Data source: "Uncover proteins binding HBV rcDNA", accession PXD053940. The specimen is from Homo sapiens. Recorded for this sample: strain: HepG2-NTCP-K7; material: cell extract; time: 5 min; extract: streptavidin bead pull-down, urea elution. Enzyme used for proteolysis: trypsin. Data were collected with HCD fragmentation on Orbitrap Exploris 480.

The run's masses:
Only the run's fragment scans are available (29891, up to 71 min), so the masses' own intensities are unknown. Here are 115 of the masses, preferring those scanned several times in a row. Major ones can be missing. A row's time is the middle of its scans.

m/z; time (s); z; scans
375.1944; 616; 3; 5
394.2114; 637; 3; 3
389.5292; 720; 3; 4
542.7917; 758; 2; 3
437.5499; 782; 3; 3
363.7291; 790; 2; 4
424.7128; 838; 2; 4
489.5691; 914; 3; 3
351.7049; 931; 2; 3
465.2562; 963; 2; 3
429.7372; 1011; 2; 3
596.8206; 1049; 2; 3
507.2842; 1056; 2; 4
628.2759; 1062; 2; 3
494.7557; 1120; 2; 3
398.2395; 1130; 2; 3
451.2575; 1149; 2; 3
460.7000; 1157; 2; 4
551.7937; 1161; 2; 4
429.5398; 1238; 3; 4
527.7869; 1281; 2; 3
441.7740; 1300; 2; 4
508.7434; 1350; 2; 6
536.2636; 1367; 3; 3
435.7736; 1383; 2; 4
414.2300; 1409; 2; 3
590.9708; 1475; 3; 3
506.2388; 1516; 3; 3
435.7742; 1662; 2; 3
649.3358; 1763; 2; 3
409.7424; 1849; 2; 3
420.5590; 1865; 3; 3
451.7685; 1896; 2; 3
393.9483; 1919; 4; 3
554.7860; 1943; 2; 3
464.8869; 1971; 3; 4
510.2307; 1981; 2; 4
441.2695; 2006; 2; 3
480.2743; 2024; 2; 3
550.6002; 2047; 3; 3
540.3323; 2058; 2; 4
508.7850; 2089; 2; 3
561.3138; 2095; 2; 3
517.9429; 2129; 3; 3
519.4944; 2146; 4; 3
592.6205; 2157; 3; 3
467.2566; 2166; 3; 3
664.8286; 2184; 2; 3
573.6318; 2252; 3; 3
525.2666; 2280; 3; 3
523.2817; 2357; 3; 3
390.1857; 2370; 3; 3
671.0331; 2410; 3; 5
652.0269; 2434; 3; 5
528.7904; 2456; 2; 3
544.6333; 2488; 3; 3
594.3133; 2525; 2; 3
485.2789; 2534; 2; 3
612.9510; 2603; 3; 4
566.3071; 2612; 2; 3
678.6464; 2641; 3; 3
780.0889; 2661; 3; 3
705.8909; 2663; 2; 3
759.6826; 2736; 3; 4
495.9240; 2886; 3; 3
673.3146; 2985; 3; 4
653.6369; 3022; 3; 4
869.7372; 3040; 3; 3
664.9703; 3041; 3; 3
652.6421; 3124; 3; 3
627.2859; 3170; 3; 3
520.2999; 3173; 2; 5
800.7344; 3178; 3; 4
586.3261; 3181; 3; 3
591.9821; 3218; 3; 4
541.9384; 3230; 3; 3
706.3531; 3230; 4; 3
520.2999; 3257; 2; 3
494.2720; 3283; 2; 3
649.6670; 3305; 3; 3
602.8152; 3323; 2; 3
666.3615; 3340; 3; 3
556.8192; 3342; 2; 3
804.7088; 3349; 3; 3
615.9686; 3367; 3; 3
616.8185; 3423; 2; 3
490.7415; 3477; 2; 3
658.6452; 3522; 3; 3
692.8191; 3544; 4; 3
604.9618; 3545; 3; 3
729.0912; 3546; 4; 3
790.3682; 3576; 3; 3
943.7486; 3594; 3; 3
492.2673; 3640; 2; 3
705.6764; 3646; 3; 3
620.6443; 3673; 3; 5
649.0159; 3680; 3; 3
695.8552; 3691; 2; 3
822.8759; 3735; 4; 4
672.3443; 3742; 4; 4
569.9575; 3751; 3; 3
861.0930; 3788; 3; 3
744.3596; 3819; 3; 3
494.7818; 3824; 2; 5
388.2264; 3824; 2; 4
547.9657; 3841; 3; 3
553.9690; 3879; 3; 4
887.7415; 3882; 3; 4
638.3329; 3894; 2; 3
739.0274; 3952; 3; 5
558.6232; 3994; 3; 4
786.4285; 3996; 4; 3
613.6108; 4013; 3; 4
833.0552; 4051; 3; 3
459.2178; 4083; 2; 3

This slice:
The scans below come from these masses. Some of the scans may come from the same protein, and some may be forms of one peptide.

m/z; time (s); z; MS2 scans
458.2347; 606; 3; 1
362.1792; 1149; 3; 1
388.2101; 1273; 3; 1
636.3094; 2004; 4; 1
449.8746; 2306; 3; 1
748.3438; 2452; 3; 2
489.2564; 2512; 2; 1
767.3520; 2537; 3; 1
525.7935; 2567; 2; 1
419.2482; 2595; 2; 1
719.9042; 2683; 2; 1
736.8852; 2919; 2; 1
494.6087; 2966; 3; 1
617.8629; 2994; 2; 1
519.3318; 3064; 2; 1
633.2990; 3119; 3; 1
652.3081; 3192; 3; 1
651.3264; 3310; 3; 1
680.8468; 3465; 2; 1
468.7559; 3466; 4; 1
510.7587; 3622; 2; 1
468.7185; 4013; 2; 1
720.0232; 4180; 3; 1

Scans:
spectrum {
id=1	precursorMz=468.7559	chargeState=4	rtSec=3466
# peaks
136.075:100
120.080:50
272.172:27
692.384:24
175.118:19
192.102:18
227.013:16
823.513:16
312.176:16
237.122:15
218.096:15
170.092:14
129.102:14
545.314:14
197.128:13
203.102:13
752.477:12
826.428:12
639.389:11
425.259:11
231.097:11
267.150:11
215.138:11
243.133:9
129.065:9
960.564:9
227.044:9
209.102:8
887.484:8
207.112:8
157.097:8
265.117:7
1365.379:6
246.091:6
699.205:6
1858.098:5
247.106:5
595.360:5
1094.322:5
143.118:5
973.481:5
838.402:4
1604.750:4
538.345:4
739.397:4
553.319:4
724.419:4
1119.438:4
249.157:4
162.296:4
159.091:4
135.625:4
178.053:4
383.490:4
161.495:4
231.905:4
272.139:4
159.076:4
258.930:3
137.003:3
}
Best hit: YTELEYIHALTLLHR (confident, 99%)
From: Exocyst complex component 4 (EXOC4, Q96A65)
What each peak is: 136.075: immonium Y | 175.118: y1 | 237.122: a2 | 247.106: b2-H2O | 265.117: b2 | 312.176: y2 | 425.259: y3 | 538.345: y4 | 639.389: y5 | 752.477: y6 | 823.513: y7 | 960.564: y8

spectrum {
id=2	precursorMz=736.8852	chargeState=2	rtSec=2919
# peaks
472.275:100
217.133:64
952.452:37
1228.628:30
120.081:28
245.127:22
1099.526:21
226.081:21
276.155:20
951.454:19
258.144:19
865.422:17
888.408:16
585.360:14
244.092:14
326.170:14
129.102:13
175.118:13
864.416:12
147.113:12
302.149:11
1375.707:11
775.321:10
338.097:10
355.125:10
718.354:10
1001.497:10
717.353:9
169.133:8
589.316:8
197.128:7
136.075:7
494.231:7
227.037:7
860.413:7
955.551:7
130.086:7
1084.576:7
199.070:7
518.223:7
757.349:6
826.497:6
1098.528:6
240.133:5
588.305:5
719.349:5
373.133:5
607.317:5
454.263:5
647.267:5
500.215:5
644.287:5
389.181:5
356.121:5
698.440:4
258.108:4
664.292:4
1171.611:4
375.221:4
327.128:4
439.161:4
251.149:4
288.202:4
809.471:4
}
Best hit: PFGSEEQLLPVEK (confident, 99%)
From: U5 small nuclear ribonucleoprotein 200 kDa helicase (SNRNP200, O75643)
What each peak is: 120.081: immonium F | 129.102: y1-H2O | 130.086: y1-NH3 | 147.113: y1 | 169.133: internal PV-CO | 197.128: internal PV | 217.133: a2 | 245.127: b2 | 258.108: internal EQ | 258.144: y2-H2O | 276.155: y2 | 302.149: b3 | 326.170: internal PVE | 375.221: y3 | 389.181: b4 | 454.263: y4-H2O | 472.275: y4 | 500.215: b5-H2O | 518.223: b5 | 585.360: y5 | 647.267: b6 | 698.440: y6 | 775.321: b7 | 809.471: y7-NH3 | 826.497: y7 | 860.413: a8 | 888.408: b8 | 955.551: y8 | 1001.497: b9 | 1084.576: y9 | 1098.528: b10 | 1171.611: y10 | 1228.628: y11 | 1375.707: y12

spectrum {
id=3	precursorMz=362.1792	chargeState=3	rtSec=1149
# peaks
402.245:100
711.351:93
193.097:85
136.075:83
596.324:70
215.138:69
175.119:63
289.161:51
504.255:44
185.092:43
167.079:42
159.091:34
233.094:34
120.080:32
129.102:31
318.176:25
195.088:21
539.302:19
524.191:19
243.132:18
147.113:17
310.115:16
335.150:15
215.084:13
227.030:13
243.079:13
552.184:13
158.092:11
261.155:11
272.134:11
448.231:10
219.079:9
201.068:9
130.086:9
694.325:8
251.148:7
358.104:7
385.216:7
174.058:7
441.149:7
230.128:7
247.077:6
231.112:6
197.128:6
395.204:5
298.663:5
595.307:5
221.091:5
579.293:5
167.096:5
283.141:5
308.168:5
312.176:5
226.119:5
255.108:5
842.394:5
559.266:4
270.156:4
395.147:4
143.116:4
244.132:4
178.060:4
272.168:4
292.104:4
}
Best hit: LEMDGHLNR (confident, 99%)
From: 45 kDa calcium-binding protein (SDF4, Q9BRK5)
What each peak is: 158.092: y1-NH3 | 175.119: y1 | 195.088: internal GH | 215.138: a2 | 243.132: b2 | 251.148: internal HL | 270.156: y4 2+ | 272.134: y2-NH3 | 289.161: y2 | 298.663: y5 2+ | 308.168: internal GHL | 310.115: internal DGH | 385.216: y3-NH3 | 402.245: y3 | 539.302: y4 | 579.293: y5-NH3 | 596.324: y5 | 694.325: y6-NH3 | 711.351: y6 | 842.394: y7

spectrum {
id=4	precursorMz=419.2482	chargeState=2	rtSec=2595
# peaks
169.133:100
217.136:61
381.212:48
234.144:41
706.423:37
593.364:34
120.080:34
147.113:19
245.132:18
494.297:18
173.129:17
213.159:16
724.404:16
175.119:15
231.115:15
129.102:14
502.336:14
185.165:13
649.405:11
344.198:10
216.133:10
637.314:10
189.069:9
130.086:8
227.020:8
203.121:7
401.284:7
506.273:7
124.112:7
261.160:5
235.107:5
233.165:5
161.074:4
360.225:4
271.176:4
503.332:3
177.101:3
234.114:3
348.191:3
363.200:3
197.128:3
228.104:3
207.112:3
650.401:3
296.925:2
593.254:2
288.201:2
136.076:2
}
Best hit: LMVIFSK (confident, 99%)
From: 45 kDa calcium-binding protein (SDF4, Q9BRK5)
What each peak is: 120.080: immonium F | 129.102: y1-H2O | 130.086: y1-NH3 | 147.113: y1 | 185.165: internal VI-CO | 203.121: internal MV-CO | 207.112: internal FS-CO | 213.159: internal VI | 216.133: y2-H2O | 217.136: a2 | 231.115: internal MV | 233.165: internal IF-CO | 234.144: y2 | 235.107: internal FS | 245.132: b2 | 261.160: internal IF | 344.198: b3 | 348.191: internal IFS | 360.225: internal VIF | 363.200: y3-H2O | 381.212: y3 | 494.297: y4 | 593.364: y5 | 724.404: y6

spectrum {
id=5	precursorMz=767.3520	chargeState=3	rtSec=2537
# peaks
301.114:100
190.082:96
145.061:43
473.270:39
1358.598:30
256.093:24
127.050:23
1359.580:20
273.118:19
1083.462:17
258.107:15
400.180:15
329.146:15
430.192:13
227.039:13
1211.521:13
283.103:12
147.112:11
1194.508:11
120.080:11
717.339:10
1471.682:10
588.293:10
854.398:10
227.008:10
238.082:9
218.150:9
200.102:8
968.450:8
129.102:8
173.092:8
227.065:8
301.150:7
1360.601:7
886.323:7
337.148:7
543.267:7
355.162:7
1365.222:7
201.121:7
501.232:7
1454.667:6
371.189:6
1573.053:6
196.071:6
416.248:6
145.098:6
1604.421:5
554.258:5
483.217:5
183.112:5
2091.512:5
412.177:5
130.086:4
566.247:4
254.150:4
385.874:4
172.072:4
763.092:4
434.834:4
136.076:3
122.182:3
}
Best hit: (cam)-DQVTAQEIFQDNHEDGPTAK (leaning, 75%); other (doubtful, 25%)
From: X-ray repair cross-complementing protein 5 (XRCC5, P13010), if the peptide is right
What each peak is: 120.080: immonium F | 129.102: y1-H2O | 130.086: y1-NH3 | 145.061: a1 | 145.098: internal TA-CO | 147.112: y1 | 173.092: internal TA | 200.102: internal AQ | 201.121: y2-NH3 | 218.150: y2 | 258.107: internal QE | 273.118: a2 | 283.103: b2-H2O | 301.114: b2 | 301.150: internal TAQ | 329.146: internal AQE | 371.189: internal QEI | 400.180: b3 | 416.248: y4 | 430.192: internal TAQE | 473.270: y5 | 483.217: b4-H2O | 501.232: b4 | 554.258: b5-H2O | 588.293: y6 | 717.339: y7 | 854.398: y8 | 968.450: y9 | 1083.462: y10 | 1194.508: y11-NH3 | 1211.521: y11 | 1358.598: y12 | 1454.667: y13-NH3 | 1471.682: y13

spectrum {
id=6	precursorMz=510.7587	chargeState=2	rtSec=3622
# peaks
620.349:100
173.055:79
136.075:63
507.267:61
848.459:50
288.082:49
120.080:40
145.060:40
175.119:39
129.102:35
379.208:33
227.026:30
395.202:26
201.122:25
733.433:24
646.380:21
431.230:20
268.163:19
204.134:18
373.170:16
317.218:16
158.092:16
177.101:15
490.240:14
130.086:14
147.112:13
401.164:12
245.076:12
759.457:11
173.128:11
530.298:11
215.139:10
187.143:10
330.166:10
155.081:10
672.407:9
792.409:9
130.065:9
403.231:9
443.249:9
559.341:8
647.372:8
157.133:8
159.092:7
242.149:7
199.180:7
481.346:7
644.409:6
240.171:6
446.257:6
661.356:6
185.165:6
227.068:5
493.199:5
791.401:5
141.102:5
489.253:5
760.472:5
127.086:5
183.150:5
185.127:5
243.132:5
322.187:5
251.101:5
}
Best hit: (carb)-EDIIQGFR (fairly confident, 90%)
From: X-ray repair cross-complementing protein 5 (XRCC5, P13010)
What each peak is: 120.080: immonium F | 145.060: a1 | 158.092: y1-NH3 | 173.055: b1 | 175.119: y1 | 242.149: internal IQ | 288.082: b2 | 322.187: y2 | 373.170: a3 | 379.208: y3 | 401.164: b3 | 489.253: y4-H2O | 490.240: y4-NH3 | 507.267: y4 | 620.349: y5 | 733.433: y6 | 848.459: y7

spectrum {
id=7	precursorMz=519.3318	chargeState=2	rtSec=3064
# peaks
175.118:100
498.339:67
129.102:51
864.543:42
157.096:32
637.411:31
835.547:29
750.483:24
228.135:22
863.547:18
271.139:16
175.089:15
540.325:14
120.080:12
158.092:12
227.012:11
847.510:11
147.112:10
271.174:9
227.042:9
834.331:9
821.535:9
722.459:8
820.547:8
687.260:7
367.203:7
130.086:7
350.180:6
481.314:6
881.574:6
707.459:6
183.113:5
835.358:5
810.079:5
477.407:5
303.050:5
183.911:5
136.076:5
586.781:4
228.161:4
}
Best hit: (carb)-LNIRPLLR (fairly confident, 90%)
From: 116 kDa U5 small nuclear ribonucleoprotein component (EFTUD2, Q15029)
What each peak is: 129.102: a1 | 157.096: b1 | 158.092: y1-NH3 | 175.118: y1 | 228.135: internal NI | 271.139: b2 | 271.174: y2-NH3 | 481.314: y4-NH3 | 498.339: y4 | 540.325: b4 | 637.411: y5-NH3 | 835.547: a7 | 863.547: b7 | 864.543: y7-NH3 | 881.574: y7

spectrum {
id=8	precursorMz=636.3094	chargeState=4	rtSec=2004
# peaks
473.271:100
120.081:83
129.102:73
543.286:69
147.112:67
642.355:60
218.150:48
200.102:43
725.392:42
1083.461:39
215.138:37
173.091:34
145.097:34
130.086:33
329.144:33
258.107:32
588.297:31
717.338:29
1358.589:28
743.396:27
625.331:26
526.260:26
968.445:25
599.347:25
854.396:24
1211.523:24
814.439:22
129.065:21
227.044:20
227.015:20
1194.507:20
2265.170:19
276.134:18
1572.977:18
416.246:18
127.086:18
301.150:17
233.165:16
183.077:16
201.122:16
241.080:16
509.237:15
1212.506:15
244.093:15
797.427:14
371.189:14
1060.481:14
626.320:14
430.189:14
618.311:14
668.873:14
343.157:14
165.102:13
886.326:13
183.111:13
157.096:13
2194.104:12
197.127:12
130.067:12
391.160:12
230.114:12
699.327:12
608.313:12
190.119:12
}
Best hit: (carb)-KKDQVTAQEIFQDNHEDGPTAK (tentative, 40%); KK(carb)DQVTAQEIFQDNHEDGPTAK (doubtful, 25%); K(carb)KDQVTAQEIFQDNHEDGPTAK (doubtful, 25%)
The site of the modification is ambiguous.
From: X-ray repair cross-complementing protein 5 (XRCC5, P13010)
What each peak is under the best match: 120.081: immonium F | 129.102: y1-H2O | 130.086: y1-NH3 | 145.097: internal TA-CO | 147.112: y1 | 173.091: internal TA | 200.102: internal AQ | 201.122: y2-NH3 | 218.150: y2 | 230.114: internal QE-CO | 244.093: internal DQ | 258.107: internal QE | 276.134: internal FQ | 301.150: internal TAQ | 329.144: internal AQE | 343.157: internal DQV | 371.189: internal QEI | 391.160: internal FQD | 416.246: y4 | 430.189: internal TAQE | 473.271: y5 | 526.260: b4-NH3 | 543.286: b4 | 588.297: y6 | 625.331: b5-NH3 | 642.355: b5 | 699.327: y7-H2O | 717.338: y7 | 725.392: b6-H2O | 743.396: b6 | 814.439: b7 | 854.396: y8 | 968.445: y9 | 1083.461: y10 | 1194.507: y11-NH3 | 1211.523: y11 | 1358.589: y12

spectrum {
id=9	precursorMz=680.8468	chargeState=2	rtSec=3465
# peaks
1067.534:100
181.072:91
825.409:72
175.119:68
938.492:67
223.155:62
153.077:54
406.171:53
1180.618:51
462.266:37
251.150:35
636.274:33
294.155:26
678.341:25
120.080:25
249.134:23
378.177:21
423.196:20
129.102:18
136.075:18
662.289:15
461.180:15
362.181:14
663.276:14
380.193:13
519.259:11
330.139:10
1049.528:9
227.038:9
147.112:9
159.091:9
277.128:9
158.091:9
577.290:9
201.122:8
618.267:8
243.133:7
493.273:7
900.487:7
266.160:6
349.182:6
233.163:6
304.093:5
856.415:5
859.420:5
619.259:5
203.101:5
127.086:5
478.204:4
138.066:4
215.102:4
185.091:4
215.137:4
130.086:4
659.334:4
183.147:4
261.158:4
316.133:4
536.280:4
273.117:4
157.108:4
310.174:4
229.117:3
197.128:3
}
Best hit: (carb)-HIEIFTDLSSR (fairly confident, 90%)
From: X-ray repair cross-complementing protein 5 (XRCC5, P13010)
What each peak is: 120.080: immonium F | 153.077: a1 | 157.108: y1-H2O | 158.091: y1-NH3 | 175.119: y1 | 181.072: b1 | 201.122: internal LS | 215.137: internal IE-CO | 229.117: internal DL | 233.163: internal IF-CO | 243.133: internal IE | 261.158: internal IF | 266.160: a2 | 294.155: b2 | 349.182: y3 | 423.196: b3 | 462.266: y4 | 536.280: b4 | 577.290: y5 | 678.341: y6 | 825.409: y7 | 938.492: y8 | 1049.528: y9-H2O | 1067.534: y9 | 1180.618: y10

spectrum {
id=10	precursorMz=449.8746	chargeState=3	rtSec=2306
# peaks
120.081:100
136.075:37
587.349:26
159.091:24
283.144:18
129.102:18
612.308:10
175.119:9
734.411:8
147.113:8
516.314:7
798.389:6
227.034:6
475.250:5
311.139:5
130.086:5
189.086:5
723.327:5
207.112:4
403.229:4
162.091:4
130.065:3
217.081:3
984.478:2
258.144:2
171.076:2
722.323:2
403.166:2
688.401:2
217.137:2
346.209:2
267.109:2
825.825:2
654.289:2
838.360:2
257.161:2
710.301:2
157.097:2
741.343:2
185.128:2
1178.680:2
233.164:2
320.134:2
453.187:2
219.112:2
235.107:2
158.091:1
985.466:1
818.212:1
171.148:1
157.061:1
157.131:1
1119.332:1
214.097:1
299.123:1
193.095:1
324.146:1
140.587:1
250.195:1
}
Best hit: FSEWWHEAQK (confident, 99%)
From: DNA excision repair protein ERCC-5 (ERCC5, P28715)
What each peak is: 120.081: immonium F | 129.102: y1-H2O | 130.086: y1-NH3 | 147.113: y1 | 159.091: immonium W | 189.086: internal SE-CO | 207.112: a2 | 217.081: internal SE | 235.107: b2 | 257.161: y2-H2O | 258.144: y2-NH3 | 267.109: internal HE | 324.146: internal WH | 346.209: y3 | 453.187: internal WHE | 475.250: y4 | 612.308: y5 | 798.389: y6 | 984.478: y7

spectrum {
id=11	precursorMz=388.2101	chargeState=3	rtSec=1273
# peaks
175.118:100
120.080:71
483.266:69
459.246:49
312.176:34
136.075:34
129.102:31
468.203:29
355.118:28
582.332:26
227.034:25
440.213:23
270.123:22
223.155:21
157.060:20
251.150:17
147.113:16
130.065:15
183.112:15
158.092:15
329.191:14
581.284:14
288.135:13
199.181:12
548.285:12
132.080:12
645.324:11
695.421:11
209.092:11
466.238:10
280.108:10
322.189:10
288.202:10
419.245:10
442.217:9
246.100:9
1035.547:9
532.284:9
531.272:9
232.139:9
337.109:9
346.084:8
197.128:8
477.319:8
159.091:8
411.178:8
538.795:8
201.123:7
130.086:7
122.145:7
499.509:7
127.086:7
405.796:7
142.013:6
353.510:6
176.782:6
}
Best hit: GC(cam)HLLVAT(-h2o)PGR (fairly confident, 85%); other (doubtful, 15%)
From: ATP-dependent RNA helicase DDX3X (DDX3X, O00571) (or a close relative)
What each peak is: 158.092: y1-NH3 | 175.118: y1 | 232.139: y2 | 329.191: y3 | 337.109: b3-H2O | 355.118: b3 | 411.178: internal C(cam)HL | 466.238: b9 2+ | 468.203: b4 | 483.266: y5 | 581.284: b5 | 582.332: y6 | 695.421: y7

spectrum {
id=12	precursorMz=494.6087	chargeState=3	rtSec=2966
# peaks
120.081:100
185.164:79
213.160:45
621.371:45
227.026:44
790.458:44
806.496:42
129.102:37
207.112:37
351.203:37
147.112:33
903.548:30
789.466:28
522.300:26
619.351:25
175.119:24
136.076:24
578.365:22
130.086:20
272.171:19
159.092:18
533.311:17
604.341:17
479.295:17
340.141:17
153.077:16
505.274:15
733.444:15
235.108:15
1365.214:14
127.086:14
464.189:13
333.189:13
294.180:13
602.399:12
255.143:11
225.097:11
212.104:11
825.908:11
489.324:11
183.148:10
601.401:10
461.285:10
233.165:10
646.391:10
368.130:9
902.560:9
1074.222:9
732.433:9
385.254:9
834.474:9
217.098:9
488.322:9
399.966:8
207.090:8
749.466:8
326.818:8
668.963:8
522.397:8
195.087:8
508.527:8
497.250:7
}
Best hit: VLFSSNGGVVK(carb)GFK (fairly confident, 90%)
From: Polypyrimidine tract-binding protein 1 (PTBP1, P26599)
What each peak is: 120.081: immonium F | 129.102: y1-H2O | 130.086: y1-NH3 | 147.112: y1 | 185.164: a2 | 213.160: b2 | 294.180: y2 | 333.189: y3-H2O | 351.203: y3 | 505.274: y4-NH3 | 522.300: y4 | 604.341: y5-NH3 | 621.371: y5 | 834.474: y8

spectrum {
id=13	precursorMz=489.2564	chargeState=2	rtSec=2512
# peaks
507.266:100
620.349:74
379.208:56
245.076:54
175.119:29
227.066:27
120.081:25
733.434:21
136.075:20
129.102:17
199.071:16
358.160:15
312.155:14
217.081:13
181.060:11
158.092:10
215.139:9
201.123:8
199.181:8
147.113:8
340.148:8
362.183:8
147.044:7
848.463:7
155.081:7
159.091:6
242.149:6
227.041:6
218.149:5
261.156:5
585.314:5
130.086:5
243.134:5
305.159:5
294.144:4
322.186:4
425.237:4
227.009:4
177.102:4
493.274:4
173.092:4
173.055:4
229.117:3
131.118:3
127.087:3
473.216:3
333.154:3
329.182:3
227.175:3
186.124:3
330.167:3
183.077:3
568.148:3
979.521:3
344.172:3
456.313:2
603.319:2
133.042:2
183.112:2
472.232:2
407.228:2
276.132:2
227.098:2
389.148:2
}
Relative to scan 6, the neutral mass is about 43.00 Da lighter. Recurring here: scan 6's y1, y2, y3, y4, y5, y6 and y7. Moved by the same mass: scan 6's b2 to 245.076, b3 to 358.160.
Best hit: EDIIQGFR (confident, 99%)
From: X-ray repair cross-complementing protein 5 (XRCC5, P13010)
What each peak is: 120.081: immonium F | 158.092: y1-NH3 | 175.119: y1 | 199.181: internal II-CO | 201.123: internal DI-CO | 217.081: a2 | 227.066: b2-H2O | 227.175: internal II | 229.117: internal DI | 242.149: internal IQ | 245.076: b2 | 305.159: y2-NH3 | 322.186: y2 | 330.167: a3 | 333.154: internal QGF | 340.148: b3-H2O | 358.160: b3 | 362.183: y3-NH3 | 379.208: y3 | 507.266: y4 | 603.319: y5-NH3 | 620.349: y5 | 733.434: y6 | 848.463: y7

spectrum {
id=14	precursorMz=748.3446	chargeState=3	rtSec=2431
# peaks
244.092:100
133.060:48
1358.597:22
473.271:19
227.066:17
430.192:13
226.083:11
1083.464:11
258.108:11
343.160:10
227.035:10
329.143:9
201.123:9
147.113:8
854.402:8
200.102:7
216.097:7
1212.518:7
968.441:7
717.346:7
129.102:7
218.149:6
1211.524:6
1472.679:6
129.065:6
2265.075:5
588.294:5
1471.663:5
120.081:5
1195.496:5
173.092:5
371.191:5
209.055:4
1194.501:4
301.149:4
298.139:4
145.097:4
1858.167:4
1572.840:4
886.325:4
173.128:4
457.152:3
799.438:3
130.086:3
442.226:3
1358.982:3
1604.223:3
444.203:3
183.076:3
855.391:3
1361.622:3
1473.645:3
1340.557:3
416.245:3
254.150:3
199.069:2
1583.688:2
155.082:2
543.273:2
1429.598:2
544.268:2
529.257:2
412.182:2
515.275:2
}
Best hit: DQVTAQEIFQDNHEDGPTAK (confident, 99%)
From: X-ray repair cross-complementing protein 5 (XRCC5, P13010)
What each peak is: 120.081: immonium F | 129.102: y1-H2O | 130.086: y1-NH3 | 145.097: internal TA-CO | 147.113: y1 | 155.082: internal GP | 173.092: internal TA | 200.102: internal AQ | 201.123: y2-NH3 | 216.097: a2 | 218.149: y2 | 226.083: b2-H2O | 227.066: b2-NH3 | 244.092: b2 | 258.108: internal QE | 301.149: internal TAQ | 329.143: internal AQE | 343.160: b3 | 371.191: internal QEI | 416.245: y4 | 430.192: internal TAQE | 442.226: internal AQEI | 444.203: b4 | 473.271: y5 | 588.294: y6 | 717.346: y7 | 854.402: y8 | 968.441: y9 | 1083.464: y10 | 1194.501: y11-NH3 | 1195.496: y11-NH3 13C | 1211.524: y11 | 1212.518: y11 13C | 1358.597: y12 | 1471.663: y13 | 1472.679: y13 13C | 1583.688: y14-NH3

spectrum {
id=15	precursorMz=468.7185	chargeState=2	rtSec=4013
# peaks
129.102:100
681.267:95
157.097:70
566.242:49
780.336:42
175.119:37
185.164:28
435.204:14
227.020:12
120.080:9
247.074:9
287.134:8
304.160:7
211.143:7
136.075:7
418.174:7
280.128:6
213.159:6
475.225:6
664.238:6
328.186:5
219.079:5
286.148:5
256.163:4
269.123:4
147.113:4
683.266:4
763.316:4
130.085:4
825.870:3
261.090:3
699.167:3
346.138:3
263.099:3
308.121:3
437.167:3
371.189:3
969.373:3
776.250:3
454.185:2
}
Best hit: (carb)-LVDMMER (fairly confident, 90%)
From: ATP-dependent RNA helicase DDX3X (DDX3X, O00571) (or a close relative)
What each peak is: 129.102: a1 | 157.097: b1 | 175.119: y1 | 219.079: internal DM-CO | 247.074: internal DM | 256.163: b2 | 261.090: internal ME | 286.148: y2-H2O | 287.134: y2-NH3 | 304.160: y2 | 371.189: b3 | 418.174: y3-NH3 | 435.204: y3 | 566.242: y4 | 664.238: y5-NH3 | 681.267: y5 | 763.316: y6-NH3 | 780.336: y6

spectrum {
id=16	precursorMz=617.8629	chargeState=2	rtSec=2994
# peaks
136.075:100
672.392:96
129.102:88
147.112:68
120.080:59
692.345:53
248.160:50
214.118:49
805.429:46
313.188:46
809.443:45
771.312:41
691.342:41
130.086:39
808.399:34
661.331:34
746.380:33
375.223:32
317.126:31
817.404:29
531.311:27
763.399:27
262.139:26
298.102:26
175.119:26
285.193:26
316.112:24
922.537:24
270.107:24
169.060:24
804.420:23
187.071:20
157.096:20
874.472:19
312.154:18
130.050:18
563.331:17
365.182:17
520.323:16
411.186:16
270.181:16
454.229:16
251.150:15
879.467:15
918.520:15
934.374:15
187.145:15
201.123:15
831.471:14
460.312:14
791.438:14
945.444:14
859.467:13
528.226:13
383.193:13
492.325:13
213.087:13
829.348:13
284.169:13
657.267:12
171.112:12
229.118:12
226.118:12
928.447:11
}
Best hit: (carb)-LGVLHPDVITK (fairly confident, 90%)
From: Phenylalanine--tRNA ligase beta subunit (FARSB, Q9NSD9)
What each peak is: 129.102: a1 | 130.086: y1-NH3 | 147.112: y1 | 157.096: b1 | 214.118: b2 | 248.160: y2 | 270.181: internal GVL | 285.193: a3 | 312.154: internal PDV | 313.188: b3 | 460.312: y4 | 531.311: y10-NH3 2+ | 563.331: b5 | 672.392: y6 | 791.438: y7-H2O | 809.443: y7 | 874.472: b8 | 922.537: y8

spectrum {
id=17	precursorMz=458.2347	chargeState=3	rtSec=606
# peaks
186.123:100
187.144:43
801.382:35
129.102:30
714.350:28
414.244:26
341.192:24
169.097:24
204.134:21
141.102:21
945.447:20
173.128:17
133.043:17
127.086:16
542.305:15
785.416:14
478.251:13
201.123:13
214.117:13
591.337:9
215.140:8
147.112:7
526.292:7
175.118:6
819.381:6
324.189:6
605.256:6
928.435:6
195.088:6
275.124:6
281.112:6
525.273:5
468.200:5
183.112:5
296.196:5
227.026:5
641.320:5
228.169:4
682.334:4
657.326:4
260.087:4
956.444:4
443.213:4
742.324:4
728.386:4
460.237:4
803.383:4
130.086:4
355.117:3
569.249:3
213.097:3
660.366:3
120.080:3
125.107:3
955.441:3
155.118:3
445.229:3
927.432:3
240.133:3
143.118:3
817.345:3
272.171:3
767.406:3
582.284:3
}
Best hit: NVTLC(cam)GHLHHGK (confident, 99%)
From: 116 kDa U5 small nuclear ribonucleoprotein component (EFTUD2, Q15029)
What each peak is: 129.102: y1-H2O | 130.086: y1-NH3 | 133.043: immonium C(cam) | 147.112: y1 | 186.123: a2 | 204.134: y2 | 214.117: b2 | 341.192: y3 | 355.117: internal C(cam)GH | 445.229: internal GHLH | 460.237: y4-H2O | 468.200: internal LC(cam)GH | 478.251: y4 | 591.337: y5 | 728.386: y6 | 785.416: y7 | 945.447: y8
Probably co-isolated: LSGDQPAAR [z=2] - 175.118: y1 | 201.123: b2 | 414.244: y4 | 542.305: y5 | 657.326: y6 | 714.350: y7 | 801.382: y8

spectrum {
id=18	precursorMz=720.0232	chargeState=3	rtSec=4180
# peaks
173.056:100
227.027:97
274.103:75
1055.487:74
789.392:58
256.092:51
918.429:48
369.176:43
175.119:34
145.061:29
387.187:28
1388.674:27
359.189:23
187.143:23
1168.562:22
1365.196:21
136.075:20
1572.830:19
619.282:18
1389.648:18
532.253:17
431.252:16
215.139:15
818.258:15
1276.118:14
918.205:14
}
Best hit: (carb)-ETLLNGVGYLHEGLSPMER (fairly confident, 90%)
From: U5 small nuclear ribonucleoprotein 200 kDa helicase (SNRNP200, O75643)
What each peak is: 136.075: immonium Y | 145.061: a1 | 173.056: b1 | 175.119: y1 | 187.143: internal TL-CO | 215.139: internal TL | 256.092: b2-H2O | 274.103: b2 | 359.189: a3 | 369.176: b3-H2O | 387.187: b3 | 532.253: y4 | 619.282: y5 | 789.392: y7 | 918.429: y8 | 1055.487: y9 | 1168.562: y10 | 1388.674: y12

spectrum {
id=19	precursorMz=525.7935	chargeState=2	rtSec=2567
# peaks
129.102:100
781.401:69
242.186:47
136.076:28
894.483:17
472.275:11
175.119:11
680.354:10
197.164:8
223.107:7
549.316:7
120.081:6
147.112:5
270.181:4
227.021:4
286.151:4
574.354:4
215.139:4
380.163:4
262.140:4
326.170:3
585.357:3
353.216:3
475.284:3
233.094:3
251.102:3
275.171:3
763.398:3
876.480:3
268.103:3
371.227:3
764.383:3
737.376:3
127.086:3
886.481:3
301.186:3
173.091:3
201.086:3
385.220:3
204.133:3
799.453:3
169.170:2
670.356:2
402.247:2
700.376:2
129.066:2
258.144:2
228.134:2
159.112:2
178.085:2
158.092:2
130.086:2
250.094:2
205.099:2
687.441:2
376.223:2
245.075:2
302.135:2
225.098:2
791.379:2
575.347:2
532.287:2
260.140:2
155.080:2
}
Best hit: (cam)-VITMFVQR (fairly confident, 85%); other (doubtful, 15%)
From: X-ray repair cross-complementing protein 5 (XRCC5, P13010)
What each peak is: 120.081: immonium F | 129.102: a1 | 158.092: y1-NH3 | 175.119: y1 | 205.099: internal TM-CO | 215.139: internal IT | 228.134: internal VQ | 233.094: internal TM | 242.186: a2 | 270.181: b2 | 286.151: y2-NH3 | 353.216: b3-H2O | 371.227: b3 | 380.163: internal TMF | 385.220: y3-NH3 | 402.247: y3 | 532.287: y4-NH3 | 549.316: y4 | 680.354: y5 | 763.398: y6-H2O | 764.383: y6-NH3 | 781.401: y6 | 894.483: y7

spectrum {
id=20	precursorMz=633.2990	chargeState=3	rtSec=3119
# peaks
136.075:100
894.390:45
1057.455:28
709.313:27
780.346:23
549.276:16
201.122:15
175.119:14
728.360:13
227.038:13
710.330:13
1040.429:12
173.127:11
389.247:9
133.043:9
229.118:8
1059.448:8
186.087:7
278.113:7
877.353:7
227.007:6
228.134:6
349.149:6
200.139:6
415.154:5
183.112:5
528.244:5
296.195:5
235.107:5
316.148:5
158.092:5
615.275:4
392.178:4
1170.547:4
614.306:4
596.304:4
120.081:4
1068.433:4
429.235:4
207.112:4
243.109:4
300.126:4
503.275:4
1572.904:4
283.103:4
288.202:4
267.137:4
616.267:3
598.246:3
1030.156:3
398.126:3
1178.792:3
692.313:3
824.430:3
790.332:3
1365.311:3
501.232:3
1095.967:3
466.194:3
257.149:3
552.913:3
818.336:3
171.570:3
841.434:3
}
Best hit: LSLDGQNIYNAC(cam)C(cam)TLR (confident, 99%)
From: Polypyrimidine tract-binding protein 1 (PTBP1, P26599)
What each peak is: 133.043: immonium C(cam) | 136.075: immonium Y | 158.092: y1-NH3 | 173.127: a2 | 175.119: y1 | 183.112: b2-H2O | 186.087: internal GQ | 200.139: internal NI-CO | 201.122: b2 | 228.134: internal NI | 229.118: internal LD | 243.109: internal QN | 278.113: internal YN | 288.202: y2 | 296.195: b3-H2O | 316.148: internal SLD | 349.149: internal YNA | 389.247: y3 | 415.154: internal DGQN | 429.235: b4 | 549.276: y4 | 596.304: b6-H2O | 614.306: b6 | 709.313: y5 | 728.360: b7 | 780.346: y6 | 824.430: b8-NH3 | 841.434: b8 | 877.353: y7-NH3 | 894.390: y7 | 1040.429: y8-NH3 | 1057.455: y8 | 1170.547: y9

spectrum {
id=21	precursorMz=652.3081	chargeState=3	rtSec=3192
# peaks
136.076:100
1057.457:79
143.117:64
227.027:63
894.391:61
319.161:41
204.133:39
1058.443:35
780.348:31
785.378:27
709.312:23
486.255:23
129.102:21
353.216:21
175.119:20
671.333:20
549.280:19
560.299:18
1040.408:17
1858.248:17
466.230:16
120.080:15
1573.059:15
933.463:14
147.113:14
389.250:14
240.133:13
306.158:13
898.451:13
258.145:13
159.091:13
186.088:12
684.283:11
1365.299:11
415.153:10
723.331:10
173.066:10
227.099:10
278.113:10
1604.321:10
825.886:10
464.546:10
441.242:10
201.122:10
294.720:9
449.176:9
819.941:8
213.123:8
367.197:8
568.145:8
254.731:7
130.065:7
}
Against scan 20, this peptide measures about 57.03 Da heavier. Shared peaks include that scan's y1, y3, y4, y5, y6, y7 and y8. Moved by the same mass: scan 20's b2 to 258.145, b4 to 486.255, b6 to 671.333, b7 to 785.378.
Best hit: (cam)-LSLDGQNIYNAC(cam)C(cam)TLR (leaning, 70%); other (doubtful, 30%)
From: Polypyrimidine tract-binding protein 1 (PTBP1, P26599), if the peptide is right
What each peak is: 136.076: immonium Y | 143.117: a1 | 175.119: y1 | 186.088: internal GQ | 201.122: internal SL | 240.133: b2-H2O | 258.145: b2 | 278.113: internal YN | 353.216: b3-H2O | 389.250: y3 | 486.255: b4 | 549.280: y4 | 671.333: b6 | 709.312: y5 | 780.348: y6 | 785.378: b7 | 894.391: y7 | 1057.457: y8

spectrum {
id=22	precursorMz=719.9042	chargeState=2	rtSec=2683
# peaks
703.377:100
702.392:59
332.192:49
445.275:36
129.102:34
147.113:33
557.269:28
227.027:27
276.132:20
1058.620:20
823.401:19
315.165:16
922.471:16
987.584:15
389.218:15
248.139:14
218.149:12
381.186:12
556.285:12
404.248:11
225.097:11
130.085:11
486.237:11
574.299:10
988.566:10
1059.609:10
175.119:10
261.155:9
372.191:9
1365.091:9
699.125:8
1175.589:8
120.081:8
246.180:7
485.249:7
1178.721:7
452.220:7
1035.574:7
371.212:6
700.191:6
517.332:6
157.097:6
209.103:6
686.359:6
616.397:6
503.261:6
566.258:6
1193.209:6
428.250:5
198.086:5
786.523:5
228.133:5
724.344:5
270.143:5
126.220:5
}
Best hit: (carb)-LSHANSAVVLSAVK (leaning, 70%); other (doubtful, 30%)
From: AP-2 complex subunit beta (AP2B1, P63010) (or a close relative), if the peptide is right
What each peak is: 129.102: a1 | 130.085: y1-NH3 | 147.113: y1 | 157.097: b1 | 246.180: y2 | 381.186: b3 | 404.248: y4 | 452.220: b4 | 517.332: y5 | 566.258: b5 | 616.397: y6 | 724.344: b7 | 786.523: y8 | 823.401: b8 | 922.471: b9 | 987.584: y10 | 1035.574: b10 | 1058.620: y11

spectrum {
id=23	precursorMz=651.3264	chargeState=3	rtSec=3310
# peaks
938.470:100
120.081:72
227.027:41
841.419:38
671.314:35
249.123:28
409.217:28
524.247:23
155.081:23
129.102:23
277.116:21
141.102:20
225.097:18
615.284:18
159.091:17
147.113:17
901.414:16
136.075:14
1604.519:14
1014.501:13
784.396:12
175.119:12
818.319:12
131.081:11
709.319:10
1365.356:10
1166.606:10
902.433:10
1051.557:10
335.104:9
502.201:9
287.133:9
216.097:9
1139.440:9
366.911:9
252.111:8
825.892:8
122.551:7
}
Best hit: ASQLYSHNLPGLFDYAR (confident, 99%)
From: Mitogen-activated protein kinase kinase kinase kinase 3 (MAP4K3, Q8IVH8)
What each peak is: 120.081: immonium F | 131.081: a2 | 136.075: immonium Y | 155.081: internal PG | 175.119: y1 | 216.097: internal SQ | 225.097: internal SH | 252.111: internal HN | 287.133: b3 | 409.217: y3 | 502.201: internal YSHN | 524.247: y4 | 671.314: y5 | 784.396: y6 | 841.419: y7 | 901.414: b8 | 938.470: y8 | 1014.501: b9 | 1051.557: y9

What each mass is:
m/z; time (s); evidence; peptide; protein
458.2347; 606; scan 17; NVTLC(cam)GHLHHGK; EFTUD2
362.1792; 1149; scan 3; LEMDGHLNR; SDF4
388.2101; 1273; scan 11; GC(cam)HLLVAT(-h2o)PGR; DDX3X (or a close relative)
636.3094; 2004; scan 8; (carb)-KKDQVTAQEIFQDNHEDGPTAK (site uncertain); XRCC5
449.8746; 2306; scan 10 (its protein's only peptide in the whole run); FSEWWHEAQK; ERCC5 (rests on one peptide)
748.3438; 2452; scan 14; DQVTAQEIFQDNHEDGPTAK; XRCC5
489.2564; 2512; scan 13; EDIIQGFR; XRCC5
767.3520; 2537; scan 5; (cam)-DQVTAQEIFQDNHEDGPTAK (uncertain); XRCC5, if the peptide is right
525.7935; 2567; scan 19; (cam)-VITMFVQR; XRCC5
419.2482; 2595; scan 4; LMVIFSK; SDF4
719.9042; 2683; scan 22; (carb)-LSHANSAVVLSAVK (uncertain); AP2B1 (or a close relative), if the peptide is right
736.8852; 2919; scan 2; PFGSEEQLLPVEK; SNRNP200
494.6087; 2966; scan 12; VLFSSNGGVVK(carb)GFK; PTBP1
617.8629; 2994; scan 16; (carb)-LGVLHPDVITK; FARSB
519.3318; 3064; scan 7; (carb)-LNIRPLLR; EFTUD2
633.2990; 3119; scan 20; LSLDGQNIYNAC(cam)C(cam)TLR; PTBP1
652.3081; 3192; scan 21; (cam)-LSLDGQNIYNAC(cam)C(cam)TLR (uncertain); PTBP1, if the peptide is right
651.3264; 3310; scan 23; ASQLYSHNLPGLFDYAR; MAP4K3
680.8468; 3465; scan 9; (carb)-HIEIFTDLSSR; XRCC5
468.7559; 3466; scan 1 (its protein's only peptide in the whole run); YTELEYIHALTLLHR; EXOC4 (rests on one peptide)
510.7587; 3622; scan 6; (carb)-EDIIQGFR; XRCC5
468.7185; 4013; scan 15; (carb)-LVDMMER; DDX3X (or a close relative)
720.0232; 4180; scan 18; (carb)-ETLLNGVGYLHEGLSPMER; SNRNP200

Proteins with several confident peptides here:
- Scans 2 and 18: 2 peptides of U5 small nuclear ribonucleoprotein 200 kDa helicase (SNRNP200, O75643). These scans cover residues 454-466 and 1611-1629 of its 2136 residues.
- Scans 3 and 4: 2 peptides of 45 kDa calcium-binding protein (SDF4, Q9BRK5). These scans cover residues 67-75 and 103-109 of its 362 residues.
- Scans 6, 8, 9, 13, 14 and 19: 5 peptides of X-ray repair cross-complementing protein 5 (XRCC5, P13010). These scans cover residues 37-44, 131-141, 308-315 and 544-565 of its 732 residues. Scan 5 may belong here too.
- Scans 7 and 17: 2 peptides of 116 kDa U5 small nuclear ribonucleoprotein component (EFTUD2, Q15029). These scans cover residues 131-142 and 410-417 of its 972 residues.
- Scans 11 and 15: 2 peptides of ATP-dependent RNA helicase DDX3X (DDX3X, O00571). These scans cover residues 316-333 of its 662 residues. Each could also come from a close relative.
- Scans 12 and 20: 2 peptides of Polypyrimidine tract-binding protein 1 (PTBP1, P26599). These scans cover residues 239-254 and 498-511 of its 557 residues. Scan 21 may belong here too.